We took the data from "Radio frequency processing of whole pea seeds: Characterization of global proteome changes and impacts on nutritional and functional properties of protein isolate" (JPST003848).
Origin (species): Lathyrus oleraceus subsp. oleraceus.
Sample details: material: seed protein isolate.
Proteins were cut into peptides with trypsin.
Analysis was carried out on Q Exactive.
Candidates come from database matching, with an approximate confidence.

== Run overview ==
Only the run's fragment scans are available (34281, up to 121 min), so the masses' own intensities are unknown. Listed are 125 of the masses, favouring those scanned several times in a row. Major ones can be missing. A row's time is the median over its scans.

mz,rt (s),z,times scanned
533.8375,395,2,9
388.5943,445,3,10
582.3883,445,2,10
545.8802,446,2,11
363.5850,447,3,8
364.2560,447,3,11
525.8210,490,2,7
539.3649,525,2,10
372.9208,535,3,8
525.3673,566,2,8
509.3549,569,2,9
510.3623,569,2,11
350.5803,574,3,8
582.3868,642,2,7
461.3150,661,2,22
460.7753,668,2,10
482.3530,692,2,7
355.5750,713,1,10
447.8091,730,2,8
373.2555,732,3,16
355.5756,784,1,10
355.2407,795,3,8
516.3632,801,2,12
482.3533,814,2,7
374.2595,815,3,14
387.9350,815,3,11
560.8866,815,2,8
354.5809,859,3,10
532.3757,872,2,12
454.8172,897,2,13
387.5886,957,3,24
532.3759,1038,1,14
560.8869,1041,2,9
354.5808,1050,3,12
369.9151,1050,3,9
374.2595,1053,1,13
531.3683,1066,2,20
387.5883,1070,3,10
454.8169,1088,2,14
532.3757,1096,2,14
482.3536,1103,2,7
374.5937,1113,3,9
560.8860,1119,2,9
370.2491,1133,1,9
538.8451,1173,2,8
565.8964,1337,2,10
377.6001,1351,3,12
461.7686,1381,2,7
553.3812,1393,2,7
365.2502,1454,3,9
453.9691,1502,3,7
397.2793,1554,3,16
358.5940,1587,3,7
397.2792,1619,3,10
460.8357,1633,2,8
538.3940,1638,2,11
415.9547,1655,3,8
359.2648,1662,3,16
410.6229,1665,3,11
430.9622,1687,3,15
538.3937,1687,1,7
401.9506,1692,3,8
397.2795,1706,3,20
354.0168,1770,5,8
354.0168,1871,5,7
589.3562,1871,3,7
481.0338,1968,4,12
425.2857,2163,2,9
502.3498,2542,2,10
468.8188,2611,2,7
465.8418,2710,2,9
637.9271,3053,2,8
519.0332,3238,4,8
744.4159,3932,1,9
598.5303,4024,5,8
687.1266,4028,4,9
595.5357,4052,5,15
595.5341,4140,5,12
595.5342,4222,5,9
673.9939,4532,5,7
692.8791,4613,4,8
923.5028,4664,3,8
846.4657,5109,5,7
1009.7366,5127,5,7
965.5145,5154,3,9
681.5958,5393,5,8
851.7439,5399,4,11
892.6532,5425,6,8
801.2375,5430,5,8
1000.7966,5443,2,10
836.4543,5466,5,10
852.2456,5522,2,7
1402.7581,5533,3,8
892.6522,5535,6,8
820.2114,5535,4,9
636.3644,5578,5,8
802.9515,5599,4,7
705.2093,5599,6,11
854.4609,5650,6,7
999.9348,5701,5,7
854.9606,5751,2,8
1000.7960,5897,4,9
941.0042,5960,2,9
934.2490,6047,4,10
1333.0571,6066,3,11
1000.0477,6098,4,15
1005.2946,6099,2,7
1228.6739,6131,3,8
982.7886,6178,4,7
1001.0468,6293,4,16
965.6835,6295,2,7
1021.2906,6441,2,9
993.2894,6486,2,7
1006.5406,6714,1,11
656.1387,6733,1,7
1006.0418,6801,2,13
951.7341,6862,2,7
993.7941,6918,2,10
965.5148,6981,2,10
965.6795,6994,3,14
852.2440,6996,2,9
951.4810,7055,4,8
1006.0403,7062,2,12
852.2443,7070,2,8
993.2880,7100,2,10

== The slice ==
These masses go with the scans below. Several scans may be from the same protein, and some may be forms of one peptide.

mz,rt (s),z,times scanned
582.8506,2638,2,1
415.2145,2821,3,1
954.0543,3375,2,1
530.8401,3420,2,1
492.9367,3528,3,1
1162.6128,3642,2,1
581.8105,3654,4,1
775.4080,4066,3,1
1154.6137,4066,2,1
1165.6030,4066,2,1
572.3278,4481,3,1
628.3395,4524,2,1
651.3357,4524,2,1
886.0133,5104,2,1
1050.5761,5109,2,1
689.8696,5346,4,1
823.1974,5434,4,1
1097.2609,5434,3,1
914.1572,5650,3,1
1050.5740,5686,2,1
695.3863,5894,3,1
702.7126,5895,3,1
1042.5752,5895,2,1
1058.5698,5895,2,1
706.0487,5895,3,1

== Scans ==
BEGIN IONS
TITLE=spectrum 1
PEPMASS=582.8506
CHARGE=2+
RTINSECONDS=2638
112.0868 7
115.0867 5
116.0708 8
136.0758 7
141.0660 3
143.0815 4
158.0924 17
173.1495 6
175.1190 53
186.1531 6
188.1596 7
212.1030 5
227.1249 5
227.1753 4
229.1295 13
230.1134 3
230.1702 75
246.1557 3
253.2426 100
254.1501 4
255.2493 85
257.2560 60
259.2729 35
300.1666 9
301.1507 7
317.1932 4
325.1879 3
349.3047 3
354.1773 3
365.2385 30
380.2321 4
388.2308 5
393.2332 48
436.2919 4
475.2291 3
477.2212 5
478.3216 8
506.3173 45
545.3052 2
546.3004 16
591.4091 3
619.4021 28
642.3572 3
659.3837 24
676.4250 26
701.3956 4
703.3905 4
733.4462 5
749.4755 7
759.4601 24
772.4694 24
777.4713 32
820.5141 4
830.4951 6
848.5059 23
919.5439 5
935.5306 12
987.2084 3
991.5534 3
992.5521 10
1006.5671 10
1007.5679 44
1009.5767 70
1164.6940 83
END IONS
Explained peaks:
| m/z | ion |
|---|---|
| 175.12 | y1 |
| 246.16 | y2 |
| 317.19 | y3 |
| 388.23 | y4 |
| 546.30 | y6 |
| 659.38 | y7 |
| 772.47 | y8 |
| 393.23 | b1 |
| 506.32 | b2 |
| 619.40 | b3 |
| 676.43 | b4 |
| 777.47 | b5 |
| 848.51 | b6 |
| 919.54 | b7 |
| 158.09 | y1-17 |
| 229.13 | y2-17 |
| 300.17 | y3-17 |
| 642.36 | y7-17 |
| 759.46 | b5-18 |
| 830.50 | b6-18 |
| 365.24 | a1 |
| 478.32 | a2 |
| 591.41 | a3 |
| 749.48 | a5 |
| 820.51 | a6 |
| 1164.69 | precursor |
| 212.10 | int GTA-18 |
| 230.11 | int GTA |
| 301.15 | int GTAA |
| 112.09 | immonium R-17 |
| 136.08 | immonium Y |
| 230.17 | tag ion |
Best hit: [TMT6plex]-YLLGTAAAR
Conf.: 99%
From: argininosuccinate synthase (KIW84_054050, A0A9D4WWL8)

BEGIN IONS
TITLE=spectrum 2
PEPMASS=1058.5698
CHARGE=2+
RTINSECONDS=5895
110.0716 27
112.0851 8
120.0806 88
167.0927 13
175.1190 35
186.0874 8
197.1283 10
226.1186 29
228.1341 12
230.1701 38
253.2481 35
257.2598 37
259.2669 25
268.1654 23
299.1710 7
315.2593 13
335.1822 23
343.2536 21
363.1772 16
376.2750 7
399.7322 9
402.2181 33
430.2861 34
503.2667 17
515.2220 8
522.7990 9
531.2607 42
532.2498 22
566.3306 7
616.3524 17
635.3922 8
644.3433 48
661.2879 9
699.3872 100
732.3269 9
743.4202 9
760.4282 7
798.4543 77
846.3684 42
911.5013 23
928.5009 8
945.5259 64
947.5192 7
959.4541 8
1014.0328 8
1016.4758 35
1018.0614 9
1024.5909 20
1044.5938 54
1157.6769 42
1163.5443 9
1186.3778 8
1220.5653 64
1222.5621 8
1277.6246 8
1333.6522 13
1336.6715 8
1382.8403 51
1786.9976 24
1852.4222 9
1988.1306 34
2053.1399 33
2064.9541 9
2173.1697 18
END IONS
Explained peaks:
| m/z | ion |
|---|---|
| 175.12 | y1 |
| 402.22 | b2 |
| 531.26 | b3 |
| 644.34 | b4 |
| 911.50 | b7 |
| 1024.59 | b8 |
| 503.27 | a3 |
| 616.35 | a4 |
| 112.09 | immonium R-17 |
| 230.17 | tag ion |
Best hit: [TMT6plex]-GDELPLGIPQLM[Oxidation]M[Oxidation]ALTR
Conf.: 90%
From: Oil body-associated protein 1A (KIW84_052913, A0A9D4WRN6)

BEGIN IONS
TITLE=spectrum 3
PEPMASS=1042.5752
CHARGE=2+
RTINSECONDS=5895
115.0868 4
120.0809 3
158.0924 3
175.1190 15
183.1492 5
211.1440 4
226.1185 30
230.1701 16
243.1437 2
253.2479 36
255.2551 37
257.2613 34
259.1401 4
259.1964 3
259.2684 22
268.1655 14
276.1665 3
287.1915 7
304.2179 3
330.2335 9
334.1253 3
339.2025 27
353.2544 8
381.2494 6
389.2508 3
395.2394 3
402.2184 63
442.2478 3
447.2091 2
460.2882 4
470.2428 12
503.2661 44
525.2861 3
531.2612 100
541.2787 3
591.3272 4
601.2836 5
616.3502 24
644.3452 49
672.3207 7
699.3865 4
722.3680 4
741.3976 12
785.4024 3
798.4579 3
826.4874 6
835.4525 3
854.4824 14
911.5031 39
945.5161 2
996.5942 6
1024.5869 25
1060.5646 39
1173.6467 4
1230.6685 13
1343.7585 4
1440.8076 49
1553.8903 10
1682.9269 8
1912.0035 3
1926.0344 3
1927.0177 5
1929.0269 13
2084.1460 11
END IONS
Relative to scan 2, this peptide measures about 31.99 Da lighter. Recurring here: scan 2's b2, b3, b4, b7, b8 and y1.
Explained peaks:
| m/z | ion |
|---|---|
| 175.12 | y1 |
| 276.17 | y2 |
| 389.25 | y3 |
| 460.29 | y4 |
| 591.33 | y5 |
| 722.37 | y6 |
| 835.45 | y7 |
| 1060.56 | y9 |
| 1173.65 | y10 |
| 1230.67 | y11 |
| 1343.76 | y12 |
| 1440.81 | y13 |
| 1553.89 | y14 |
| 1682.93 | y15 |
| 287.19 | b1 |
| 402.22 | b2 |
| 531.26 | b3 |
| 644.35 | b4 |
| 741.40 | b5 |
| 854.48 | b6 |
| 911.50 | b7 |
| 1024.59 | b8 |
| 158.09 | y1-17 |
| 259.14 | y2-17 |
| 259.20 | a1 |
| 503.27 | a3 |
| 616.35 | a4 |
| 826.49 | a6 |
| 996.59 | a8 |
| 2084.15 | precursor |
| 183.15 | int LP-28 |
| 211.14 | int LP |
| 226.12 | int PQ |
| 268.17 | int PLG |
| 334.13 | int MMA |
| 339.20 | int IPQ |
| 381.25 | int LPLG |
| 447.21 | int LMMA |
| 470.24 | int PQLM |
| 601.28 | int PQLMM |
| 672.32 | int PQLMMA |
| 230.17 | tag ion |
Best hit: [TMT6plex]-GDELPLGIPQLMMALTR
Conf.: 99%
From: Oil body-associated protein 1A (KIW84_052913, A0A9D4WRN6)

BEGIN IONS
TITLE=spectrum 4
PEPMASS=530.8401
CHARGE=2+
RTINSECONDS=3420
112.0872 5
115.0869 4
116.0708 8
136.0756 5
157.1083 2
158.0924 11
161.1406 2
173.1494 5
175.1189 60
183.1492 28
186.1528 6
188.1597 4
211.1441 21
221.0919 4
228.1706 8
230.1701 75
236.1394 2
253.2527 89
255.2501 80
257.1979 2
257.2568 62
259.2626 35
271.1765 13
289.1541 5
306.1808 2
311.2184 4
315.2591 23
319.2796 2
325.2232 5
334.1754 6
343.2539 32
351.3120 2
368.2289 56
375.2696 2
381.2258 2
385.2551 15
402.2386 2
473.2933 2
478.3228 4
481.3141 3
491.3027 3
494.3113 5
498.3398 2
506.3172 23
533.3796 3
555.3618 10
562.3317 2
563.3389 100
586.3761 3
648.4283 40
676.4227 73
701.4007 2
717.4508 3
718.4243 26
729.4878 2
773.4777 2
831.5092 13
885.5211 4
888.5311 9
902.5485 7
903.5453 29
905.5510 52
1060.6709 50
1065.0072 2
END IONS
Explained peaks:
| m/z | ion |
|---|---|
| 175.12 | y1 |
| 385.26 | y3 |
| 498.34 | y4 |
| 555.36 | y5 |
| 718.42 | y6 |
| 343.25 | b1 |
| 506.32 | b2 |
| 563.34 | b3 |
| 676.42 | b4 |
| 773.48 | b5 |
| 157.11 | y1-18 |
| 158.09 | y1-17 |
| 271.18 | y2-17 |
| 368.23 | y3-17 |
| 481.31 | y4-17 |
| 701.40 | y6-17 |
| 315.26 | a1 |
| 478.32 | a2 |
| 648.43 | a4 |
| 1060.67 | precursor |
| 334.18 | int YGL |
| 112.09 | immonium R-17 |
| 136.08 | immonium Y |
| 230.17 | tag ion |
Best hit: [TMT6plex]-LYGLPLR
Conf.: 99%
From: argininosuccinate synthase (KIW84_054050, A0A9D4WWL8)

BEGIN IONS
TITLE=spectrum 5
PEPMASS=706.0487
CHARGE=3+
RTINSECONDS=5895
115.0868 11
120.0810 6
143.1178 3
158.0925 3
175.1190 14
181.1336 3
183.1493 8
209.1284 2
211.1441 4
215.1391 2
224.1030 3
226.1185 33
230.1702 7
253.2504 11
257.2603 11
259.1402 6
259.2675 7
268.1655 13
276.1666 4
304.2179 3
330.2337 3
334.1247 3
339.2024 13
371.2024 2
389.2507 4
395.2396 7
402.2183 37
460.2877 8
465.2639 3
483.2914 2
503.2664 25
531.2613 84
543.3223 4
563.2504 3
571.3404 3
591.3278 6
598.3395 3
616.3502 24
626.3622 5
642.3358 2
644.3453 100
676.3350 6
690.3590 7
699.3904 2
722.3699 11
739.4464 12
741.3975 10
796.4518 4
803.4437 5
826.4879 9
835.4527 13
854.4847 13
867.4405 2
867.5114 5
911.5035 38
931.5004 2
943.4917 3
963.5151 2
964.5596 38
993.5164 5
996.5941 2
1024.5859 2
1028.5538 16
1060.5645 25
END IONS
Same neutral mass as scan 2, in a different charge state and at about the same time. Recurring here: that scan's b2, b3, b4, b7, b8 and y1.
Explained peaks:
| m/z | ion |
|---|---|
| 175.12 | y1 |
| 276.17 | y2 |
| 389.25 | y3 |
| 460.29 | y4 |
| 867.44 | y7 |
| 402.22 | b2 |
| 531.26 | b3 |
| 644.35 | b4 |
| 741.40 | b5 |
| 854.48 | b6 |
| 911.50 | b7 |
| 1024.59 | b8 |
| 158.09 | y1-17 |
| 259.14 | y2-17 |
| 543.32 | y5-64 |
| 690.36 | y6-64 |
| 803.44 | y7-64 |
| 931.50 | y8-64 |
| 1028.55 | y9-64 |
| 503.27 | a3 |
| 616.35 | a4 |
| 826.49 | a6 |
| 996.59 | a8 |
| 183.15 | int LP-28 |
| 211.14 | int LP |
| 215.14 | int LT |
| 226.12 | int PQ |
| 268.17 | int PLG |
| 339.20 | int IPQ |
| 230.17 | tag ion |
Best hit: [TMT6plex]-GDELPLGIPQLM[Oxidation]M[Oxidation]ALTR
Conf.: 99%
From: Oil body-associated protein 1A (KIW84_052913, A0A9D4WRN6)

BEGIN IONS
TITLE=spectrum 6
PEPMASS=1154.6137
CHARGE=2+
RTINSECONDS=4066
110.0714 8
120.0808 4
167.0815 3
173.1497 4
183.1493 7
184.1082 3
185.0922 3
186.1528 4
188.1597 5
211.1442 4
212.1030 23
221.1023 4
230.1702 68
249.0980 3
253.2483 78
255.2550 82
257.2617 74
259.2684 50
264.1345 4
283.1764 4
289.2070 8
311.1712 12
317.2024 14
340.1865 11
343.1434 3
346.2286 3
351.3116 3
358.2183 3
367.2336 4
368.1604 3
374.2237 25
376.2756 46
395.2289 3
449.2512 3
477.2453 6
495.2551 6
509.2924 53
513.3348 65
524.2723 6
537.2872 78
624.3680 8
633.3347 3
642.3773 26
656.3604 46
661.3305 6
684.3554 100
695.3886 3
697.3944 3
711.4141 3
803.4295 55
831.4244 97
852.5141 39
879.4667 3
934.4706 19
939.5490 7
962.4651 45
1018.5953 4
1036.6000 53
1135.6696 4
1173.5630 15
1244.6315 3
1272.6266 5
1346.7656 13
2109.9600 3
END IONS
Explained peaks:
| m/z | ion |
|---|---|
| 376.28 | y1 |
| 513.33 | y2 |
| 642.38 | y3 |
| 852.51 | y5 |
| 939.55 | y6 |
| 1036.60 | y7 |
| 1135.67 | y8 |
| 1346.77 | y10 |
| 317.20 | b1 |
| 374.22 | b2 |
| 537.29 | b3 |
| 684.36 | b4 |
| 831.42 | b5 |
| 962.47 | b6 |
| 1173.56 | b8 |
| 1272.63 | b9 |
| 624.37 | y3-18 |
| 1018.60 | y7-18 |
| 289.21 | a1 |
| 346.23 | a2 |
| 509.29 | a3 |
| 656.36 | a4 |
| 803.43 | a5 |
| 934.47 | a6 |
| 1244.63 | a9 |
| 167.08 | int PS-18 |
| 183.15 | int PI-28 |
| 184.11 | int PN-28 |
| 185.09 | int PS |
| 211.14 | int PI |
| 212.10 | int PN |
| 311.17 | int PNV |
| 340.19 | int PIE |
| 343.14 | int MPN |
| 368.16 | int GYF |
| 395.23 | int PSPI |
| 477.25 | int PIEH |
| 495.26 | int PNVPS |
| 524.27 | int PSPIE |
| 661.33 | int PSPIEH |
| 110.07 | immonium H |
| 120.08 | immonium F |
| 230.17 | tag ion |
Best hit: [TMT6plex]-SGYFFMPNVPSPIEHK[TMT6plex]
Conf.: 99%
From: Oil body-associated protein 1A (KIW84_052913, A0A9D4WRN6)

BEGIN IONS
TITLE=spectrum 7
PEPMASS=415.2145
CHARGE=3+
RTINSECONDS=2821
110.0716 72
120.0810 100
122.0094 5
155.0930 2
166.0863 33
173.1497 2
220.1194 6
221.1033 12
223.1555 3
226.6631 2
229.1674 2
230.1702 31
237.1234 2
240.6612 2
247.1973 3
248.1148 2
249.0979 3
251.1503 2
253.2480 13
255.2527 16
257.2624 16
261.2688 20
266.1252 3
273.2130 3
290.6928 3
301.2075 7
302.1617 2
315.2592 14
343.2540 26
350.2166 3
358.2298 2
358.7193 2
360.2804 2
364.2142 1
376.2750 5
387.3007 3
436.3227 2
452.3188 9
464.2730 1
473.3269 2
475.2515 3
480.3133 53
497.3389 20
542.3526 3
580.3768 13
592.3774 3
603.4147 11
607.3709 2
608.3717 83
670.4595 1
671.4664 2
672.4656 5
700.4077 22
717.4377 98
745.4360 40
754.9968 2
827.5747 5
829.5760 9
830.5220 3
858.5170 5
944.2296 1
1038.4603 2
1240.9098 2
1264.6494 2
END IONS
Explained peaks:
| m/z | ion |
|---|---|
| 166.09 | y1 |
| 237.12 | y2 |
| 343.25 | b1 |
| 480.31 | b2 |
| 240.66 | b2^2 |
| 608.37 | b3 |
| 745.44 | b4 |
| 858.52 | b5 |
| 364.21 | b4-18^2 |
| 315.26 | a1 |
| 452.32 | a2 |
| 580.38 | a3 |
| 717.44 | a4 |
| 830.52 | a5 |
| 223.16 | int HL-28 |
| 251.15 | int HL |
| 266.13 | int HQ |
| 110.07 | immonium H |
| 120.08 | immonium F |
| 230.17 | tag ion |
Best hit: [+229.1629]-IHQHLC[+45.9877]AF
Conf.: 80%
From: Oil body-associated protein 1A (KIW84_052913, A0A9D4WRN6), if the peptide is right

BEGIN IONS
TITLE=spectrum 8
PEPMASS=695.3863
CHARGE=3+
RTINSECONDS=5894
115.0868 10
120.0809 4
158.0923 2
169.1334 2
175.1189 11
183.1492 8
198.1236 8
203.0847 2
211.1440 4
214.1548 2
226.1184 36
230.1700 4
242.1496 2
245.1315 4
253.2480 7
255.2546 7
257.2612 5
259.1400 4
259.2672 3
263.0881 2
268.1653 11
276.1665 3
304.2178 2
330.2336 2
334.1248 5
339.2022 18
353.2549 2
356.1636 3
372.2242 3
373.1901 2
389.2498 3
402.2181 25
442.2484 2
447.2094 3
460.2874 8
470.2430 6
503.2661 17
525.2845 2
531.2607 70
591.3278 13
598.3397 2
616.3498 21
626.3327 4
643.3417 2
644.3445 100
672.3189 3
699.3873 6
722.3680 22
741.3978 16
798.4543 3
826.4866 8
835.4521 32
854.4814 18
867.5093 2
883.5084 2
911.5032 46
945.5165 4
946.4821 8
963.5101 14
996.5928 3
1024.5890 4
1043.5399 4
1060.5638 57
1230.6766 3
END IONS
The same neutral mass as scan 3, at another charge and at about the same time. The peaks in common include scan 3's y2, y3, y4, y5, y6, y7, y9 and y11.
Explained peaks:
| m/z | ion |
|---|---|
| 175.12 | y1 |
| 276.17 | y2 |
| 389.25 | y3 |
| 460.29 | y4 |
| 591.33 | y5 |
| 722.37 | y6 |
| 835.45 | y7 |
| 963.51 | y8 |
| 1060.56 | y9 |
| 1230.68 | y11 |
| 402.22 | b2 |
| 531.26 | b3 |
| 644.34 | b4 |
| 741.40 | b5 |
| 854.48 | b6 |
| 911.50 | b7 |
| 1024.59 | b8 |
| 158.09 | y1-17 |
| 259.14 | y2-17 |
| 372.22 | y3-17 |
| 946.48 | y8-17 |
| 1043.54 | y9-17 |
| 626.33 | b4-18 |
| 503.27 | a3 |
| 616.35 | a4 |
| 826.49 | a6 |
| 883.51 | a7 |
| 996.59 | a8 |
| 183.15 | int LP-28 |
| 198.12 | int PQ-28 |
| 203.08 | int MA |
| 211.14 | int LP |
| 214.15 | int QL-28 |
| 226.12 | int PQ |
| 242.15 | int QL |
| 245.13 | int LM |
| 263.09 | int MM |
| 268.17 | int PLG |
| 334.12 | int MMA |
| 339.20 | int IPQ |
| 373.19 | int QLM |
| 447.21 | int LMMA |
| 470.24 | int PQLM |
| 672.32 | int PQLMMA |
| 230.17 | tag ion |
Best hit: [TMT6plex]-GDELPLGIPQLMMALTR
Conf.: 99%
From: Oil body-associated protein 1A (KIW84_052913, A0A9D4WRN6)

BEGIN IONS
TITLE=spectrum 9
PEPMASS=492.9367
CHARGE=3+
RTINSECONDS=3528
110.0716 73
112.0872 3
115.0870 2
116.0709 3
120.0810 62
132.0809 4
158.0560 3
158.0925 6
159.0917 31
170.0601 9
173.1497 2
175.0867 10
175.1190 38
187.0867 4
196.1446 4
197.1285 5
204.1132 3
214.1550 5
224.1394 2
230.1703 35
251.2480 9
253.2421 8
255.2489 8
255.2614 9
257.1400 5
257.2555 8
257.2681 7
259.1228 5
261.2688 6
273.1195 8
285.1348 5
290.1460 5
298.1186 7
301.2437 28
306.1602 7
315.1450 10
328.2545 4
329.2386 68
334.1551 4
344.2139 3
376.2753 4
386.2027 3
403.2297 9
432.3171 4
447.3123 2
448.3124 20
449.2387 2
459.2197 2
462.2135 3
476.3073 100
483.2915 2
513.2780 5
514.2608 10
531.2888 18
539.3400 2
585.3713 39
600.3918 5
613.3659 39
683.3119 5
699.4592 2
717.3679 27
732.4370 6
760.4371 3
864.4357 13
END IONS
Explained peaks:
| m/z | ion |
|---|---|
| 175.12 | y1 |
| 290.15 | y2 |
| 403.23 | y3 |
| 531.29 | y4 |
| 717.37 | y5 |
| 864.44 | y6 |
| 329.24 | b1 |
| 476.31 | b2 |
| 613.37 | b3 |
| 760.44 | b4 |
| 158.09 | y1-17 |
| 273.12 | y2-17 |
| 386.20 | y3-17 |
| 513.28 | y4-18 |
| 514.26 | y4-17 |
| 257.14 | y4-18^2 |
| 301.24 | a1 |
| 448.31 | a2 |
| 585.37 | a3 |
| 732.44 | a4 |
| 285.13 | int FH |
| 306.16 | int FW-28 |
| 315.15 | int WQ |
| 334.16 | int FW |
| 462.21 | int FWQ |
| 110.07 | immonium H |
| 112.09 | immonium R-17 |
| 120.08 | immonium F |
| 159.09 | immonium W |
| 230.17 | tag ion |
Best hit: [TMT6plex]-VFHFWQIDR
Conf.: 99%
From: Oil body-associated protein 1A (KIW84_052913, A0A9D4WRN6)

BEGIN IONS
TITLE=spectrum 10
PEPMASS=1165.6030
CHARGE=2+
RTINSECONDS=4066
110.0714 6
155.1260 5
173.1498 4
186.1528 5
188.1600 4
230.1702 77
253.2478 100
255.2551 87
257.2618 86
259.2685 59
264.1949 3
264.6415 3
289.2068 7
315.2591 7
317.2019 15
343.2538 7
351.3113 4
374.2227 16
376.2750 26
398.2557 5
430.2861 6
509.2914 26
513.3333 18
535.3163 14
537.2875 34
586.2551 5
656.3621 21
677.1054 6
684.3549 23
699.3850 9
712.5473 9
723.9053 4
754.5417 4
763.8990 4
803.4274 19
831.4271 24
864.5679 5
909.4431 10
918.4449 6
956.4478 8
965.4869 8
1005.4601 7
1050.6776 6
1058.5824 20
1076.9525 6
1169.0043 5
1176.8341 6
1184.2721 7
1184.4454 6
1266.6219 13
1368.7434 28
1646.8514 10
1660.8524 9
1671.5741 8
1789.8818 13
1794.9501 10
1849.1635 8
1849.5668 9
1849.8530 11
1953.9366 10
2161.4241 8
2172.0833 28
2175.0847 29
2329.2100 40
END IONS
Against scan 6, this peptide measures about 21.98 Da heavier. The peaks in common include that scan's b1, b2, b3, b4, b5, y1 and y2. Moved by the same mass: scan 6's y7 to 1058.58, y10 to 1368.74.
Explained peaks:
| m/z | ion |
|---|---|
| 376.28 | y1 |
| 513.33 | y2 |
| 1058.58 | y7 |
| 1368.74 | y10 |
| 1646.85 | y12 |
| 317.20 | b1 |
| 374.22 | b2 |
| 537.29 | b3 |
| 684.35 | b4 |
| 831.43 | b5 |
| 289.21 | a1 |
| 509.29 | a3 |
| 656.36 | a4 |
| 803.43 | a5 |
| 110.07 | immonium H |
| 230.17 | tag ion |
Best hit: [TMT6plex]-SGYFFMPNVPSPIEHK[TMT6plex] with a sodium ion in place of a proton (+21.982 Da); the site is not settled
Conf.: 90%
From: Oil body-associated protein 1A (KIW84_052913, A0A9D4WRN6)

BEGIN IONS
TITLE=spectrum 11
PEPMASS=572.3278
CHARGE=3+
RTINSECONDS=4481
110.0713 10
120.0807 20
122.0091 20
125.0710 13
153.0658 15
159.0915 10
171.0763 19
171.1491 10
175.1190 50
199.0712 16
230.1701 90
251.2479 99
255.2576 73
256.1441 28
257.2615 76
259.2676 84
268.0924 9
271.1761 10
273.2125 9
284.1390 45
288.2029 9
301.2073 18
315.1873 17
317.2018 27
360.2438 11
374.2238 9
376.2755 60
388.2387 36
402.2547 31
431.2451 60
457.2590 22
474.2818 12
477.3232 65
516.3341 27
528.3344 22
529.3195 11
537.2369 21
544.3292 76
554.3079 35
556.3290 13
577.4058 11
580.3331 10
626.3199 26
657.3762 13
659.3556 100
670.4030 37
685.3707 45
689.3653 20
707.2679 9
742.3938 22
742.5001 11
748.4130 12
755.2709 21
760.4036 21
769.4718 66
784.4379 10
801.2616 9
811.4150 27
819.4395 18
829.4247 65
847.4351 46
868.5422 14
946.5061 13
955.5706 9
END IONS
Explained peaks:
| m/z | ion |
|---|---|
| 175.12 | y1 |
| 288.20 | y2 |
| 474.28 | y3 |
| 670.40 | y5 |
| 769.47 | y6 |
| 868.54 | y7 |
| 955.57 | y8 |
| 317.20 | b1 |
| 374.22 | b2 |
| 431.25 | b3 |
| 544.33 | b4 |
| 659.36 | b5 |
| 760.40 | b6 |
| 847.44 | b7 |
| 946.51 | b8 |
| 271.18 | y2-17 |
| 457.26 | y3-17 |
| 554.31 | y4-17 |
| 742.39 | b6-18 |
| 829.42 | b7-18 |
| 516.33 | a4 |
| 819.44 | a7 |
| 159.09 | immonium W |
| 230.17 | tag ion |
Best hit: [TMT6plex]-SGGLDTSVVVPWLR
Conf.: 99%
From: argininosuccinate synthase (KIW84_054050, A0A9D4WWL8)

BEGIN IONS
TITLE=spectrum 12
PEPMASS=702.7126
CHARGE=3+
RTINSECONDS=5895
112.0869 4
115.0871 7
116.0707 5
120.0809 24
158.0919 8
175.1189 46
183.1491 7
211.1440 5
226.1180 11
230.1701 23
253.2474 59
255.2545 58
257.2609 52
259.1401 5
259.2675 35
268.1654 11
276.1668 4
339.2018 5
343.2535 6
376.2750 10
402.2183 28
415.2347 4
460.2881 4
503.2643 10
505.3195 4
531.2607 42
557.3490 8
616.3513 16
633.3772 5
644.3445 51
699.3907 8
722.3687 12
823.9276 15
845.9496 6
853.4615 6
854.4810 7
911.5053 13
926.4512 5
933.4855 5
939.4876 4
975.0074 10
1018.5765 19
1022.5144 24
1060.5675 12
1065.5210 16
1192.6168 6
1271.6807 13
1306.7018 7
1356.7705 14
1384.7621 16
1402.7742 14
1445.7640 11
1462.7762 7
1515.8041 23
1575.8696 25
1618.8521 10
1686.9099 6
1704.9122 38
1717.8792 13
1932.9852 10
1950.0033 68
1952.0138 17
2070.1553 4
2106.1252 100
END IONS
Explained peaks: nothing assigned
Best hit: no reliable match

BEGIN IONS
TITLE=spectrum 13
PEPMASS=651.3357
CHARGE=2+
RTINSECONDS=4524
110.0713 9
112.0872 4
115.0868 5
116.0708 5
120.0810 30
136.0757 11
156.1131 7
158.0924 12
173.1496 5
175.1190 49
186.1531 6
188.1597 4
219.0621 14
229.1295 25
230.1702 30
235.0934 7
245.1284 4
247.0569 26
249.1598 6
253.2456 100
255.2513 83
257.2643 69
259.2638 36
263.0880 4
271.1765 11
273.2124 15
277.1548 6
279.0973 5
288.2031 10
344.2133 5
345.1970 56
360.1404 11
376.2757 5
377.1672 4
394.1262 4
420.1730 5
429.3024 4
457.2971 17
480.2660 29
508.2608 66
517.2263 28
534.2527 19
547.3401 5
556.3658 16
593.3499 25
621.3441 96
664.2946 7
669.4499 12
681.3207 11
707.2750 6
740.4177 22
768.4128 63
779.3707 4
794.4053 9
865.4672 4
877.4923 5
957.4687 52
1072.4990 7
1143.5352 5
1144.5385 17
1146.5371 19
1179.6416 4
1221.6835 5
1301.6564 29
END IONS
Explained peaks:
| m/z | ion |
|---|---|
| 175.12 | y1 |
| 288.20 | y2 |
| 534.25 | y4 |
| 681.32 | y5 |
| 794.41 | y6 |
| 957.47 | y7 |
| 345.20 | b1 |
| 508.26 | b2 |
| 621.34 | b3 |
| 768.41 | b4 |
| 865.47 | b5 |
| 158.09 | y1-17 |
| 271.18 | y2-17 |
| 420.17 | y3-17 |
| 517.23 | y4-17 |
| 664.29 | y5-17 |
| 480.27 | a2 |
| 593.35 | a3 |
| 740.42 | a4 |
| 1301.66 | precursor |
| 219.06 | int PC[+45.9877]-28 |
| 235.09 | int C[+45.9877]L-28 |
| 245.13 | int FP |
| 247.06 | int PC[+45.9877] |
| 249.16 | int YL-28 |
| 263.09 | int C[+45.9877]L |
| 277.15 | int YL |
| 360.14 | int PC[+45.9877]L |
| 394.13 | int FPC[+45.9877] |
| 112.09 | immonium R-17 |
| 120.08 | immonium F |
| 136.08 | immonium Y |
| 230.17 | tag ion |
Best hit: [+229.1629]-DYLFPC[+45.9877]LR
Conf.: 90%
From: argininosuccinate synthase (KIW84_054050, A0A9D4WWL8)

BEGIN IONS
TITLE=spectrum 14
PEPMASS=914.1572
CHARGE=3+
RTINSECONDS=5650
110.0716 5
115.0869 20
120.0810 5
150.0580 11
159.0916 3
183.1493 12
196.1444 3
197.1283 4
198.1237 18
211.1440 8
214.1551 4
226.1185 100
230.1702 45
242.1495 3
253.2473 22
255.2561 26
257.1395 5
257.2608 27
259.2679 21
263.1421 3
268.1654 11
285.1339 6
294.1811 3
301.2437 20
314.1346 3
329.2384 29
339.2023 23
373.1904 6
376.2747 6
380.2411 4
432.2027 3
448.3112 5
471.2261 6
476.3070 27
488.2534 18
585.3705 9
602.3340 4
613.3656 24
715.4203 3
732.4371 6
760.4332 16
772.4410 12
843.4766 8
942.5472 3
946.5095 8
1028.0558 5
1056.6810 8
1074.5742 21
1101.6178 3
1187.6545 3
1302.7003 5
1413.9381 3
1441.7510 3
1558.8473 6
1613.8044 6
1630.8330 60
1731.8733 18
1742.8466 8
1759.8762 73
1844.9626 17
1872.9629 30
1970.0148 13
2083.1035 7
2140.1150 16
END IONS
Relative to scan 9, this peptide measures about 1263.66 Da heavier. Recurring here: scan 9's b1, b2, b3 and b4.
Explained peaks:
| m/z | ion |
|---|---|
| 150.06 | y1 |
| 263.14 | y2 |
| 488.25 | y4 |
| 329.24 | b1 |
| 476.31 | b2 |
| 613.37 | b3 |
| 760.43 | b4 |
| 946.51 | b5 |
| 1074.57 | b6 |
| 1187.65 | b7 |
| 1630.83 | b11 |
| 1759.88 | b12 |
| 1872.96 | b13 |
| 1970.01 | b14 |
| 2083.10 | b15 |
| 2140.12 | b16 |
| 373.19 | y3-18 |
| 471.23 | y4-17 |
| 1441.75 | b9-17 |
| 1613.80 | b11-17 |
| 1742.85 | b12-17 |
| 301.24 | a1 |
| 448.31 | a2 |
| 585.37 | a3 |
| 732.44 | a4 |
| 1731.87 | a12 |
| 1844.96 | a13 |
| 183.15 | int LP-28 |
| 198.12 | int PQ-28 |
| 211.14 | int LP |
| 214.16 | int QI-28 |
| 226.12 | int PQ |
| 242.15 | int QI |
| 257.14 | int FH-28 |
| 268.17 | int PLG |
| 285.13 | int FH |
| 339.20 | int IPQ |
| 432.20 | int FHF |
| 110.07 | immonium H |
| 120.08 | immonium F |
| 159.09 | immonium W |
| 230.17 | tag ion |
Best hit: [TMT6plex]-VFHFWQIDRGDELPLGIPQLM
Conf.: 99%
From: Oil body-associated protein 1A (KIW84_052913, A0A9D4WRN6)

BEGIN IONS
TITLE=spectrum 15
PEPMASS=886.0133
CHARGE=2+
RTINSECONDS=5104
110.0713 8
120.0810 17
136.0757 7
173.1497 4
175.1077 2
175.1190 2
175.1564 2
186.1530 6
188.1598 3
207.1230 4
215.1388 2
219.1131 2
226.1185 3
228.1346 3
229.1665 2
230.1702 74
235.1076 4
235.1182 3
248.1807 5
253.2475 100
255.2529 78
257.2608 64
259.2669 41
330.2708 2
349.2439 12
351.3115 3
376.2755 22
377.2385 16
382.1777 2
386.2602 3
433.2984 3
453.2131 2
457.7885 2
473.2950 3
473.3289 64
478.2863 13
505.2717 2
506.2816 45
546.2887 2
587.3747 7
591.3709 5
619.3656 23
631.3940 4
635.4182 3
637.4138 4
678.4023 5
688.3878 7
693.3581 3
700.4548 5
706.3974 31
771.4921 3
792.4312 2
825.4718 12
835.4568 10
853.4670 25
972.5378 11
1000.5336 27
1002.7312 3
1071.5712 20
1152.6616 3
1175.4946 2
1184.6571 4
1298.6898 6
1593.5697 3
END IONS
Explained peaks:
| m/z | ion |
|---|---|
| 376.28 | y1 |
| 473.33 | y2 |
| 587.37 | y3 |
| 700.45 | y4 |
| 771.49 | y5 |
| 1152.66 | y8 |
| 377.24 | b1 |
| 506.28 | b2 |
| 619.37 | b3 |
| 706.40 | b4 |
| 853.47 | b5 |
| 1000.53 | b6 |
| 1071.57 | b7 |
| 1184.66 | b8 |
| 1298.69 | b9 |
| 688.39 | b4-18 |
| 835.46 | b5-18 |
| 349.24 | a1 |
| 478.29 | a2 |
| 591.37 | a3 |
| 678.40 | a4 |
| 825.47 | a5 |
| 972.54 | a6 |
| 219.11 | int FA |
| 228.13 | int LN |
| 235.11 | int SF |
| 382.18 | int SFF |
| 453.21 | int SFFA |
| 120.08 | immonium F |
| 230.17 | tag ion |
Best hit: [TMT6plex]-FELSFFALNPK[TMT6plex]
Conf.: 99%
From: argininosuccinate synthase (KIW84_054050, A0A9D4WWL8)

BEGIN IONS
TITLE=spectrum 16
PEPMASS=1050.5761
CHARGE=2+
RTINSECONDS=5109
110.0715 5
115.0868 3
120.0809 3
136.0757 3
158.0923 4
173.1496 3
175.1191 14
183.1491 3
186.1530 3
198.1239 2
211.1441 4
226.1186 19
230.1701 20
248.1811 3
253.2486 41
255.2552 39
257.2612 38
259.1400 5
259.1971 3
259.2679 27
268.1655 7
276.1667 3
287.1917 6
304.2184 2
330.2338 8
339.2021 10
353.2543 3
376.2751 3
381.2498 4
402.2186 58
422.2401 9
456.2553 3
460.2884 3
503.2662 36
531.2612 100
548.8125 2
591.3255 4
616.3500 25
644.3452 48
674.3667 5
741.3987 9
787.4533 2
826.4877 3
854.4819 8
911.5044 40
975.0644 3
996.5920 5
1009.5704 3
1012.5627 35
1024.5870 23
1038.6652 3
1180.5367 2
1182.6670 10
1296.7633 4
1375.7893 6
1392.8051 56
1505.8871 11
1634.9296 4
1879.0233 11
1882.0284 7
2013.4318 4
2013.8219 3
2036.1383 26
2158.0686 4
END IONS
Compared with scan 5, this peptide measures about 15.99 Da lighter. Shared peaks include that scan's b4, b5, b6, b7, b8, y1, y2 and y4.
Explained peaks:
| m/z | ion |
|---|---|
| 175.12 | y1 |
| 276.17 | y2 |
| 460.29 | y4 |
| 591.33 | y5 |
| 287.19 | b1 |
| 402.22 | b2 |
| 531.26 | b3 |
| 644.35 | b4 |
| 741.40 | b5 |
| 854.48 | b6 |
| 911.50 | b7 |
| 1024.59 | b8 |
| 158.09 | y1-17 |
| 259.14 | y2-17 |
| 674.37 | y6-64 |
| 787.45 | y7-64 |
| 1012.56 | y9-64 |
| 1182.67 | y11-64 |
| 1392.81 | y13-64 |
| 1505.89 | y14-64 |
| 1634.93 | y15-64 |
| 259.20 | a1 |
| 503.27 | a3 |
| 616.35 | a4 |
| 826.49 | a6 |
| 996.59 | a8 |
| 183.15 | int LP-28 |
| 198.12 | int PQ-28 |
| 211.14 | int LP |
| 226.12 | int PQ |
| 268.17 | int PLG |
| 339.20 | int IPQ |
| 381.25 | int LPLG |
| 230.17 | tag ion |
Best hit: [TMT6plex]-GDELPLGIPQLM[Oxidation]MALTR
Conf.: 95%
Alternative assignments: [TMT6plex]-GDELPLGIPQLMM[Oxidation]ALTR (prob. 5%)
Positional isomers that this scan does not fully resolve.
From: Oil body-associated protein 1A (KIW84_052913, A0A9D4WRN6)

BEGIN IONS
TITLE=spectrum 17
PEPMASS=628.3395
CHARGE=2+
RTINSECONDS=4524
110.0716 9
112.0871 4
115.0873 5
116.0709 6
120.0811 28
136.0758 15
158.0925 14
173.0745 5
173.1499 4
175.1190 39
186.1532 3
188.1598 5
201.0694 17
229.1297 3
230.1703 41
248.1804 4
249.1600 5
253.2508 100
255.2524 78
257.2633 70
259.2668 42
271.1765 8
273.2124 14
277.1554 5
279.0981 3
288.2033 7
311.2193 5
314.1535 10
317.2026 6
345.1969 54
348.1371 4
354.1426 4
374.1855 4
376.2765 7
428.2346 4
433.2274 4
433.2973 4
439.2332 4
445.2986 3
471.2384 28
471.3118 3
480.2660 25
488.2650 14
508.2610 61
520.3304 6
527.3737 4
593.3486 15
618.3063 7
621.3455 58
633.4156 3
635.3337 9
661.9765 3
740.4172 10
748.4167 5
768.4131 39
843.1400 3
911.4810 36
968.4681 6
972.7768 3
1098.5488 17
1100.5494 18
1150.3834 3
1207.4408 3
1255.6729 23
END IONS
Relative to scan 13, the neutral mass is about 45.99 Da lighter. Shared peaks include that scan's b1, b2, b3, b4, y1 and y2. Shifted by that mass: scan 13's y4 to 488.27, y5 to 635.33, y6 to 748.42, y7 to 911.48.
Explained peaks:
| m/z | ion |
|---|---|
| 175.12 | y1 |
| 288.20 | y2 |
| 488.27 | y4 |
| 635.33 | y5 |
| 748.42 | y6 |
| 911.48 | y7 |
| 345.20 | b1 |
| 508.26 | b2 |
| 621.35 | b3 |
| 768.41 | b4 |
| 968.47 | b6 |
| 158.09 | y1-17 |
| 271.18 | y2-17 |
| 374.19 | y3-17 |
| 471.24 | y4-17 |
| 618.31 | y5-17 |
| 317.20 | a1 |
| 480.27 | a2 |
| 593.35 | a3 |
| 740.42 | a4 |
| 1255.67 | precursor |
| 173.07 | int PC-28 |
| 201.07 | int PC |
| 249.16 | int YL-28 |
| 277.16 | int YL |
| 314.15 | int PCL |
| 348.14 | int FPC |
| 112.09 | immonium R-17 |
| 120.08 | immonium F |
| 136.08 | immonium Y |
| 230.17 | tag ion |
Best hit: [+229.1629]-DYLFPCLR
Conf.: 90%
From: argininosuccinate synthase (KIW84_054050, A0A9D4WWL8)

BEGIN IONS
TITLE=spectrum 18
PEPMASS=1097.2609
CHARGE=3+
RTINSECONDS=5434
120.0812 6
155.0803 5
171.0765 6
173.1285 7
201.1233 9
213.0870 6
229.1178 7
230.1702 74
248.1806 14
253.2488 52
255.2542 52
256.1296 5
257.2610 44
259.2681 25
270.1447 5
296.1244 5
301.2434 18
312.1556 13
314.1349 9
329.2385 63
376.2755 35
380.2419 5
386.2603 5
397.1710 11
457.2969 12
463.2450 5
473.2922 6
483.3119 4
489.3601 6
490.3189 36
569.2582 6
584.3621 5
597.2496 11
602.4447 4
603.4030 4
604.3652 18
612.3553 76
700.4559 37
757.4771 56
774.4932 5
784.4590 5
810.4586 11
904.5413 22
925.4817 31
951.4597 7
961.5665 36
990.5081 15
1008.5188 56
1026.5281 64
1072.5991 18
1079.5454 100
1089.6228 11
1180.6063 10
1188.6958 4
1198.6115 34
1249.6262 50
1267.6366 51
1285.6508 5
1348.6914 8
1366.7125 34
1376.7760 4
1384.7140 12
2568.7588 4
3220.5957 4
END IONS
Explained peaks:
| m/z | ion |
|---|---|
| 376.28 | y1 |
| 490.32 | y2 |
| 603.40 | y3 |
| 700.46 | y4 |
| 757.48 | y5 |
| 904.54 | y6 |
| 961.57 | y7 |
| 1089.62 | y8 |
| 1188.70 | y9 |
| 1376.78 | y11 |
| 329.24 | b1 |
| 483.31 | b3 |
| 612.36 | b4 |
| 810.46 | b6 |
| 925.48 | b7 |
| 1026.53 | b8 |
| 1198.61 | b10 |
| 1285.65 | b11 |
| 1384.71 | b12 |
| 473.29 | y2-17 |
| 1072.60 | y8-17 |
| 1008.52 | b8-18 |
| 1180.61 | b10-18 |
| 1267.64 | b11-18 |
| 1366.71 | b12-18 |
| 301.24 | a1 |
| 584.36 | a4 |
| 155.08 | int PG |
| 173.13 | int TV-28 |
| 201.12 | int TV |
| 229.12 | int VE |
| 296.12 | int PTD-18 |
| 314.13 | int PTD |
| 597.25 | int PGEPTD |
| 120.08 | immonium F |
| 230.17 | tag ion |
Best hit: [TMT6plex]-VPGEPTDTATSVVETVTSTVQGFGPINK[TMT6plex]
Conf.: 99%
From: Oil body-associated protein 1A (KIW84_052913, A0A9D4WRN6)

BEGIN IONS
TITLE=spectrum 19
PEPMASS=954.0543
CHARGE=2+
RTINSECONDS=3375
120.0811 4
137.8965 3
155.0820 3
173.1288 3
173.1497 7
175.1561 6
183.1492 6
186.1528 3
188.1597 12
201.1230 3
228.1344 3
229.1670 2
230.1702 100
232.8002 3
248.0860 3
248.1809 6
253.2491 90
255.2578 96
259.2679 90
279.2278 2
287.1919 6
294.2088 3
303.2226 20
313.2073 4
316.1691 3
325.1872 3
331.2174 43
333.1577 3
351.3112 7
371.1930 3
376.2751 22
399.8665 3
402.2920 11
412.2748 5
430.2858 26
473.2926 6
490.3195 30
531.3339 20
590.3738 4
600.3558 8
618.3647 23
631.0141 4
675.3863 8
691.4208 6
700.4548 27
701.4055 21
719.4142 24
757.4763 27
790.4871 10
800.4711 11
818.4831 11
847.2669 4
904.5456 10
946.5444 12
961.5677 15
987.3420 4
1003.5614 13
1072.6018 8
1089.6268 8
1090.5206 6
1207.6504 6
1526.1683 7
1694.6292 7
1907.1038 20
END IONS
Relative to scan 18, the neutral mass is about 1382.67 Da lighter. Shared peaks include scan 18's y1, y2, y4, y5, y6, y7 and y8.
Explained peaks:
| m/z | ion |
|---|---|
| 376.28 | y1 |
| 490.32 | y2 |
| 700.45 | y4 |
| 757.48 | y5 |
| 904.55 | y6 |
| 961.57 | y7 |
| 1089.63 | y8 |
| 331.22 | b1 |
| 430.29 | b2 |
| 531.33 | b3 |
| 618.36 | b4 |
| 719.41 | b5 |
| 818.48 | b6 |
| 946.54 | b7 |
| 1003.56 | b8 |
| 1207.65 | b10 |
| 473.29 | y2-17 |
| 1072.60 | y8-17 |
| 412.27 | b2-18 |
| 600.36 | b4-18 |
| 701.41 | b5-18 |
| 800.47 | b6-18 |
| 303.22 | a1 |
| 402.29 | a2 |
| 590.37 | a4 |
| 691.42 | a5 |
| 790.49 | a6 |
| 1907.10 | precursor |
| 155.08 | int GP |
| 173.13 | int VT-28 |
| 201.12 | int VT |
| 228.13 | int VQ |
| 325.19 | int PIN |
| 333.16 | int QGF |
| 120.08 | immonium F |
| 230.17 | tag ion |
Best hit: [TMT6plex]-TVTSTVQGFGPINK[TMT6plex]
Conf.: 99%
From: Oil body-associated protein 1A (KIW84_052913, A0A9D4WRN6)

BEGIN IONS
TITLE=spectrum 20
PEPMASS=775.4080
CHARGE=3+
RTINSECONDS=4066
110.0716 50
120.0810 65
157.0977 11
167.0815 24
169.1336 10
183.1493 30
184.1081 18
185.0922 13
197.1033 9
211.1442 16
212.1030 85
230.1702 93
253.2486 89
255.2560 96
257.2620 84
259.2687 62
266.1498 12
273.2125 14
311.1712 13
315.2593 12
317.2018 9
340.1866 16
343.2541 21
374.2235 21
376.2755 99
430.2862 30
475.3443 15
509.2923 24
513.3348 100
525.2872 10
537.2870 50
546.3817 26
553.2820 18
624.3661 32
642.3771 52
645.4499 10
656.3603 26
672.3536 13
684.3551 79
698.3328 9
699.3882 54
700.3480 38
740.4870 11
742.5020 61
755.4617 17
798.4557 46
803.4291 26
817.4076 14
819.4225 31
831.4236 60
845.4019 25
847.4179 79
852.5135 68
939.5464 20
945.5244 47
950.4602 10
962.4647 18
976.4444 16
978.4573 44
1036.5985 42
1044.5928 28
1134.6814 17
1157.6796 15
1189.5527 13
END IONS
Relative to scan 6, this peptide measures about 15.99 Da heavier. The peaks in common include that scan's b4, b5, y1, y2, y3, y5, y6 and y7. Moved by the same mass: scan 6's b6 to 978.46, b8 to 1189.55.
Explained peaks:
| m/z | ion |
|---|---|
| 376.28 | y1 |
| 513.33 | y2 |
| 642.38 | y3 |
| 755.46 | y4 |
| 852.51 | y5 |
| 939.55 | y6 |
| 1036.60 | y7 |
| 317.20 | b1 |
| 374.22 | b2 |
| 537.29 | b3 |
| 684.36 | b4 |
| 831.42 | b5 |
| 978.46 | b6 |
| 1189.55 | b8 |
| 624.37 | y3-18 |
| 509.29 | a3 |
| 656.36 | a4 |
| 803.43 | a5 |
| 950.46 | a6 |
| 311.17 | int PNV |
| 340.19 | int PIE |
| 110.07 | immonium H |
| 120.08 | immonium F |
| 230.17 | tag ion |
Best hit: [TMT6plex]-SGYFFM[Oxidation]PNVPSPIEHK[TMT6plex]
Conf.: 99%
From: Oil body-associated protein 1A (KIW84_052913, A0A9D4WRN6)

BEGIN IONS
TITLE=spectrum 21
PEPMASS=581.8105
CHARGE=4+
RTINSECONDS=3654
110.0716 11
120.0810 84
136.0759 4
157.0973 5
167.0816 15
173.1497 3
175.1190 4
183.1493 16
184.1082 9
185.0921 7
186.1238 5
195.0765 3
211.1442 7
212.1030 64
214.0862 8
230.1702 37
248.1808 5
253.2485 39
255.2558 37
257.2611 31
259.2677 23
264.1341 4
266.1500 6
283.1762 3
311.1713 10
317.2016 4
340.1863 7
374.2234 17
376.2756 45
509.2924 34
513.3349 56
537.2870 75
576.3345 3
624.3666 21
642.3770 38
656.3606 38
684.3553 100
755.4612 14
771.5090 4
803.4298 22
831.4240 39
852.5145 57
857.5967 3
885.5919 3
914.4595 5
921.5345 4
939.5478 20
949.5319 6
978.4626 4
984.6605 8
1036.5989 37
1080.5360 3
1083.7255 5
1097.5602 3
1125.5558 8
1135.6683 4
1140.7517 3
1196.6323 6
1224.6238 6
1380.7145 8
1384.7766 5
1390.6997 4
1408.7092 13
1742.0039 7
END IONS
The same neutral mass as scan 20, at another charge, but 7 min earlier. Shared peaks include scan 20's b6, y1, y2, y3, y4, y5, y6 and y7.
Explained peaks:
| m/z | ion |
|---|---|
| 376.28 | y1 |
| 513.33 | y2 |
| 642.38 | y3 |
| 755.46 | y4 |
| 852.51 | y5 |
| 939.55 | y6 |
| 1036.60 | y7 |
| 1135.67 | y8 |
| 317.20 | b1 |
| 374.22 | b2 |
| 537.29 | b3 |
| 684.36 | b4 |
| 831.42 | b5 |
| 978.46 | b6 |
| 624.37 | y3-18 |
| 921.53 | y6-18 |
| 914.46 | b6-64 |
| 1125.56 | b8-64 |
| 1224.62 | b9-64 |
| 1408.71 | b11-64 |
| 509.29 | a3 |
| 656.36 | a4 |
| 803.43 | a5 |
| 157.10 | int PS-28 |
| 167.08 | int PS-18 |
| 183.15 | int PI-28 |
| 184.11 | int PN-28 |
| 185.09 | int PS |
| 211.14 | int PI |
| 212.10 | int PN |
| 311.17 | int PNV |
| 340.19 | int PIE |
| 110.07 | immonium H |
| 120.08 | immonium F |
| 136.08 | immonium Y |
| 230.17 | tag ion |
Best hit: [TMT6plex]-SGYFFM[Oxidation]PNVPSPIEHK[TMT6plex]
Conf.: 99%
From: Oil body-associated protein 1A (KIW84_052913, A0A9D4WRN6)

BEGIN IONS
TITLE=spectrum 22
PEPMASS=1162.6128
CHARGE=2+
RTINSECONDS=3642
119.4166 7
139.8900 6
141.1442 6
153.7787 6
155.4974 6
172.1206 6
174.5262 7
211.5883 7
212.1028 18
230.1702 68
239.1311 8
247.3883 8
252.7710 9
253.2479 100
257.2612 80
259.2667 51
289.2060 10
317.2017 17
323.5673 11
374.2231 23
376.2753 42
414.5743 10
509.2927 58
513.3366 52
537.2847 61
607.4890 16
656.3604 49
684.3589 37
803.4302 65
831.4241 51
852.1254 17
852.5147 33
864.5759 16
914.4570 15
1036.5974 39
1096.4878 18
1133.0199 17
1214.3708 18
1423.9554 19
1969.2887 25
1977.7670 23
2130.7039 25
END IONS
The same neutral mass as scan 21, in a different charge state and at about the same time. Shared peaks include scan 21's b2, b3, b4, b5, y1, y2, y5 and y7.
Explained peaks:
| m/z | ion |
|---|---|
| 376.28 | y1 |
| 513.34 | y2 |
| 852.51 | y5 |
| 1036.60 | y7 |
| 317.20 | b1 |
| 374.22 | b2 |
| 537.28 | b3 |
| 684.36 | b4 |
| 831.42 | b5 |
| 914.46 | b6-64 |
| 289.21 | a1 |
| 509.29 | a3 |
| 656.36 | a4 |
| 803.43 | a5 |
| 230.17 | tag ion |
Best hit: [TMT6plex]-SGYFFM[Oxidation]PNVPSPIEHK[TMT6plex]
Conf.: 99%
From: Oil body-associated protein 1A (KIW84_052913, A0A9D4WRN6)

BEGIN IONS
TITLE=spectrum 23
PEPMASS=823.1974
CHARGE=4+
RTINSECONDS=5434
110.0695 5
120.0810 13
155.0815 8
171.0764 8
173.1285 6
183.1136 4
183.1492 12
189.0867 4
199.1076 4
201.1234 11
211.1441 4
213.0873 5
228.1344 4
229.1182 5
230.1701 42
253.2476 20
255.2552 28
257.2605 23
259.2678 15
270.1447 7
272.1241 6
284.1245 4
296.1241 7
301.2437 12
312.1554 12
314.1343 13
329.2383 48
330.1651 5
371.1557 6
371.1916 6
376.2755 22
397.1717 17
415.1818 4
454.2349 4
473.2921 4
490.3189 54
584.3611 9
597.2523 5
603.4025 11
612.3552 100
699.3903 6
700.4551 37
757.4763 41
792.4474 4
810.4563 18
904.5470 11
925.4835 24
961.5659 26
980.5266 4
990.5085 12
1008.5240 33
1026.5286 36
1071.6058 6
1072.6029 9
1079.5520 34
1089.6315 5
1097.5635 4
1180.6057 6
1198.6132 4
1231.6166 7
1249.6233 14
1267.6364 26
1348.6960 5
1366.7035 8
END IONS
The same neutral mass as scan 18, in a different charge state and at about the same time. Recurring here: scan 18's y1, y2, y3, y4, y5, y6, y7 and y8.
Explained peaks:
| m/z | ion |
|---|---|
| 376.28 | y1 |
| 490.32 | y2 |
| 603.40 | y3 |
| 700.46 | y4 |
| 757.48 | y5 |
| 904.55 | y6 |
| 961.57 | y7 |
| 1089.63 | y8 |
| 329.24 | b1 |
| 612.36 | b4 |
| 810.46 | b6 |
| 925.48 | b7 |
| 1026.53 | b8 |
| 1097.56 | b9 |
| 1198.61 | b10 |
| 473.29 | y2-17 |
| 1072.60 | y8-17 |
| 792.45 | b6-18 |
| 1008.52 | b8-18 |
| 1079.55 | b9-18 |
| 1180.61 | b10-18 |
| 1267.64 | b11-18 |
| 1366.70 | b12-18 |
| 301.24 | a1 |
| 584.36 | a4 |
| 155.08 | int PG |
| 171.08 | int TS-18 |
| 173.13 | int TV-28 |
| 183.11 | int TV-18 |
| 183.15 | int PI-28 |
| 189.09 | int TS |
| 199.11 | int PT |
| 201.12 | int TV |
| 211.14 | int PI |
| 228.13 | int VQ |
| 229.12 | int VE |
| 284.12 | int PGE |
| 296.12 | int PTD-18 |
| 312.16 | int VET-18 |
| 314.13 | int PTD |
| 330.17 | int VET |
| 415.18 | int PTDT |
| 597.25 | int PGEPTD |
| 120.08 | immonium F |
| 230.17 | tag ion |
Best hit: [TMT6plex]-VPGEPTDTATSVVETVTSTVQGFGPINK[TMT6plex]
Conf.: 99%
From: Oil body-associated protein 1A (KIW84_052913, A0A9D4WRN6)

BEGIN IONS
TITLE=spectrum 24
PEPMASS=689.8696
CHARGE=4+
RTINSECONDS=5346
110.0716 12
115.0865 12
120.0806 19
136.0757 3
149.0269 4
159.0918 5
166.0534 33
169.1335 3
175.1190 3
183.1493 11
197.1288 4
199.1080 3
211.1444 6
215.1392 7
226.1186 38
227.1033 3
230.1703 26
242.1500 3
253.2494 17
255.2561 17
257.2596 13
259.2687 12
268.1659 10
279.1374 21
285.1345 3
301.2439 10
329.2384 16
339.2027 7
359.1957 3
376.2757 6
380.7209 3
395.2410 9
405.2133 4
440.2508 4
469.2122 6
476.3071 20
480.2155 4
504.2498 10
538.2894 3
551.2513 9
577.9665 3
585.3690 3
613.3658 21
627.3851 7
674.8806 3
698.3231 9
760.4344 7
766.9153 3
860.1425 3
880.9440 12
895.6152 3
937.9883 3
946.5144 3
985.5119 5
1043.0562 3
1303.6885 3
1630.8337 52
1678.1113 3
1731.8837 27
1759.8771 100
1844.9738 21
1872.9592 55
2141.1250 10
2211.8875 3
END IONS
Relative to scan 14, this peptide measures about 16.00 Da heavier. Shared peaks include that scan's b1, b2, b3, b4, b5, b11, b12 and b13. Shifted by that mass: scan 14's y1 to 166.05, y2 to 279.14, y4 to 504.25.
Explained peaks:
| m/z | ion |
|---|---|
| 166.05 | y1 |
| 279.14 | y2 |
| 504.25 | y4 |
| 329.24 | b1 |
| 476.31 | b2 |
| 613.37 | b3 |
| 760.43 | b4 |
| 380.72 | b4^2 |
| 946.51 | b5 |
| 1630.83 | b11 |
| 1759.88 | b12 |
| 1872.96 | b13 |
| 985.51 | b14^2 |
| 215.14 | y2-64 |
| 440.25 | y4-64 |
| 301.24 | a1 |
| 585.37 | a3 |
| 1731.88 | a12 |
| 1844.97 | a13 |
| 183.15 | int LP-28 |
| 211.14 | int LP |
| 226.12 | int PQ |
| 242.15 | int QI |
| 268.17 | int PLG |
| 285.13 | int FH |
| 339.20 | int IPQ |
| 110.07 | immonium H |
| 120.08 | immonium F |
| 159.09 | immonium W |
| 230.17 | tag ion |
Best hit: [TMT6plex]-VFHFWQIDRGDELPLGIPQLM[Oxidation]
Conf.: 99%
From: Oil body-associated protein 1A (KIW84_052913, A0A9D4WRN6)

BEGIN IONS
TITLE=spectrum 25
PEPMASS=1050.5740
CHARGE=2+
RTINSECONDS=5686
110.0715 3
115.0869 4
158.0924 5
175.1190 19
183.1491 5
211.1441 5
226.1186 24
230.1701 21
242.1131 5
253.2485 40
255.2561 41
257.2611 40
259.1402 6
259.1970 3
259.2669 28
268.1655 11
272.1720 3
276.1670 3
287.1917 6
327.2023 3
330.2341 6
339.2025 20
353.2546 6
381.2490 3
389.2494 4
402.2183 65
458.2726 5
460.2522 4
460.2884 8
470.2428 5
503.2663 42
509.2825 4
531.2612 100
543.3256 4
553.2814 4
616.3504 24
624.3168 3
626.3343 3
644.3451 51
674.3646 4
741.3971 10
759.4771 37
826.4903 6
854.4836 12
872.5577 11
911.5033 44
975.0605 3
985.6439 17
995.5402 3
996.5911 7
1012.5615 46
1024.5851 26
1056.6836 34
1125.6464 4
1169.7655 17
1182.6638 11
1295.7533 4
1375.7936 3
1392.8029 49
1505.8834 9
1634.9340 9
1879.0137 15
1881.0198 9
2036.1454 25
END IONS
The same precursor as scan 16, but 10 min later. Recurring here: that scan's b4, b5, b6, b7, b8, y1, y2 and y4.
Explained peaks:
| m/z | ion |
|---|---|
| 175.12 | y1 |
| 276.17 | y2 |
| 389.25 | y3 |
| 460.29 | y4 |
| 287.19 | b1 |
| 402.22 | b2 |
| 531.26 | b3 |
| 644.35 | b4 |
| 741.40 | b5 |
| 854.48 | b6 |
| 911.50 | b7 |
| 1024.59 | b8 |
| 158.09 | y1-17 |
| 259.14 | y2-17 |
| 674.36 | y6-64 |
| 1012.56 | y9-64 |
| 1125.65 | y10-64 |
| 1182.66 | y11-64 |
| 1295.75 | y12-64 |
| 1392.80 | y13-64 |
| 1505.88 | y14-64 |
| 1634.93 | y15-64 |
| 626.33 | b4-18 |
| 259.20 | a1 |
| 503.27 | a3 |
| 616.35 | a4 |
| 826.49 | a6 |
| 996.59 | a8 |
| 268.17 | int PLG |
| 339.20 | int IPQ |
| 381.25 | int LPLG |
| 230.17 | tag ion |
Best hit: [TMT6plex]-GDELPLGIPQLM[Oxidation]MALTR
Conf.: 55%
Alternative assignments: [TMT6plex]-GDELPLGIPQLMM[Oxidation]ALTR (prob. 40%)
Positional isomers that this scan does not fully resolve.
From: Oil body-associated protein 1A (KIW84_052913, A0A9D4WRN6)

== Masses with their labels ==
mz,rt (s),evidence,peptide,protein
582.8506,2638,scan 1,[TMT6plex]-YLLGTAAAR,argininosuccinate synthase (A0A9D4WWL8)
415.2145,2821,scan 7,[+229.1629]-IHQHLC[+45.9877]AF (uncertain),"Oil body-associated protein 1A (A0A9D4WRN6), if the peptide is right"
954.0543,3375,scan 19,[TMT6plex]-TVTSTVQGFGPINK[TMT6plex],Oil body-associated protein 1A (A0A9D4WRN6)
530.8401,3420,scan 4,[TMT6plex]-LYGLPLR,argininosuccinate synthase (A0A9D4WWL8)
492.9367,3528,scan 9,[TMT6plex]-VFHFWQIDR,Oil body-associated protein 1A (A0A9D4WRN6)
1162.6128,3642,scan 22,[TMT6plex]-SGYFFM[Oxidation]PNVPSPIEHK[TMT6plex],Oil body-associated protein 1A (A0A9D4WRN6)
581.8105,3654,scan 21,[TMT6plex]-SGYFFM[Oxidation]PNVPSPIEHK[TMT6plex],Oil body-associated protein 1A (A0A9D4WRN6)
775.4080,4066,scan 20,[TMT6plex]-SGYFFM[Oxidation]PNVPSPIEHK[TMT6plex],Oil body-associated protein 1A (A0A9D4WRN6)
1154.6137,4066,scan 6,[TMT6plex]-SGYFFMPNVPSPIEHK[TMT6plex],Oil body-associated protein 1A (A0A9D4WRN6)
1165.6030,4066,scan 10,[TMT6plex]-SGYFFMPNVPSPIEHK[TMT6plex] + a sodium ion in place of a proton (+21.982 Da) (site open),Oil body-associated protein 1A (A0A9D4WRN6)
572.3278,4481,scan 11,[TMT6plex]-SGGLDTSVVVPWLR,argininosuccinate synthase (A0A9D4WWL8)
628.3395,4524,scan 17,[+229.1629]-DYLFPCLR,argininosuccinate synthase (A0A9D4WWL8)
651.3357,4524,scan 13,[+229.1629]-DYLFPC[+45.9877]LR,argininosuccinate synthase (A0A9D4WWL8)
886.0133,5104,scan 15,[TMT6plex]-FELSFFALNPK[TMT6plex],argininosuccinate synthase (A0A9D4WWL8)
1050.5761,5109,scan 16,[TMT6plex]-GDELPLGIPQLM[Oxidation]MALTR (site uncertain),Oil body-associated protein 1A (A0A9D4WRN6)
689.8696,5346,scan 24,[TMT6plex]-VFHFWQIDRGDELPLGIPQLM[Oxidation],Oil body-associated protein 1A (A0A9D4WRN6)
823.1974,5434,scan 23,[TMT6plex]-VPGEPTDTATSVVETVTSTVQGFGPINK[TMT6plex],Oil body-associated protein 1A (A0A9D4WRN6)
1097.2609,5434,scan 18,[TMT6plex]-VPGEPTDTATSVVETVTSTVQGFGPINK[TMT6plex],Oil body-associated protein 1A (A0A9D4WRN6)
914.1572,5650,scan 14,[TMT6plex]-VFHFWQIDRGDELPLGIPQLM,Oil body-associated protein 1A (A0A9D4WRN6)
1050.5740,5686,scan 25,[TMT6plex]-GDELPLGIPQLM[Oxidation]MALTR (site uncertain),Oil body-associated protein 1A (A0A9D4WRN6)
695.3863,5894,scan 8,[TMT6plex]-GDELPLGIPQLMMALTR,Oil body-associated protein 1A (A0A9D4WRN6)
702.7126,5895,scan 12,not assigned,-
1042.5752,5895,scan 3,[TMT6plex]-GDELPLGIPQLMMALTR,Oil body-associated protein 1A (A0A9D4WRN6)
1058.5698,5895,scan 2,[TMT6plex]-GDELPLGIPQLM[Oxidation]M[Oxidation]ALTR,Oil body-associated protein 1A (A0A9D4WRN6)
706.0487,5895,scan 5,[TMT6plex]-GDELPLGIPQLM[Oxidation]M[Oxidation]ALTR,Oil body-associated protein 1A (A0A9D4WRN6)

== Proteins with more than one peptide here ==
- Scans 1, 4, 11, 13, 15 and 17: 5 peptides of argininosuccinate synthase (KIW84_054050, A0A9D4WWL8). These scans cover residues 90-103, 151-158, 167-175, 208-218 and 465-471 of its 480 residues.
- Scans 2, 3, 5, 6, 8, 9, 10, 14, 16, 18, 19, 20, 21, 22, 23, 24 and 25: 6 peptides of Oil body-associated protein 1A (KIW84_052913, A0A9D4WRN6). These scans cover residues 10-37, 116-131 and 143-168 of its 239 residues. Scan 7 may belong here too.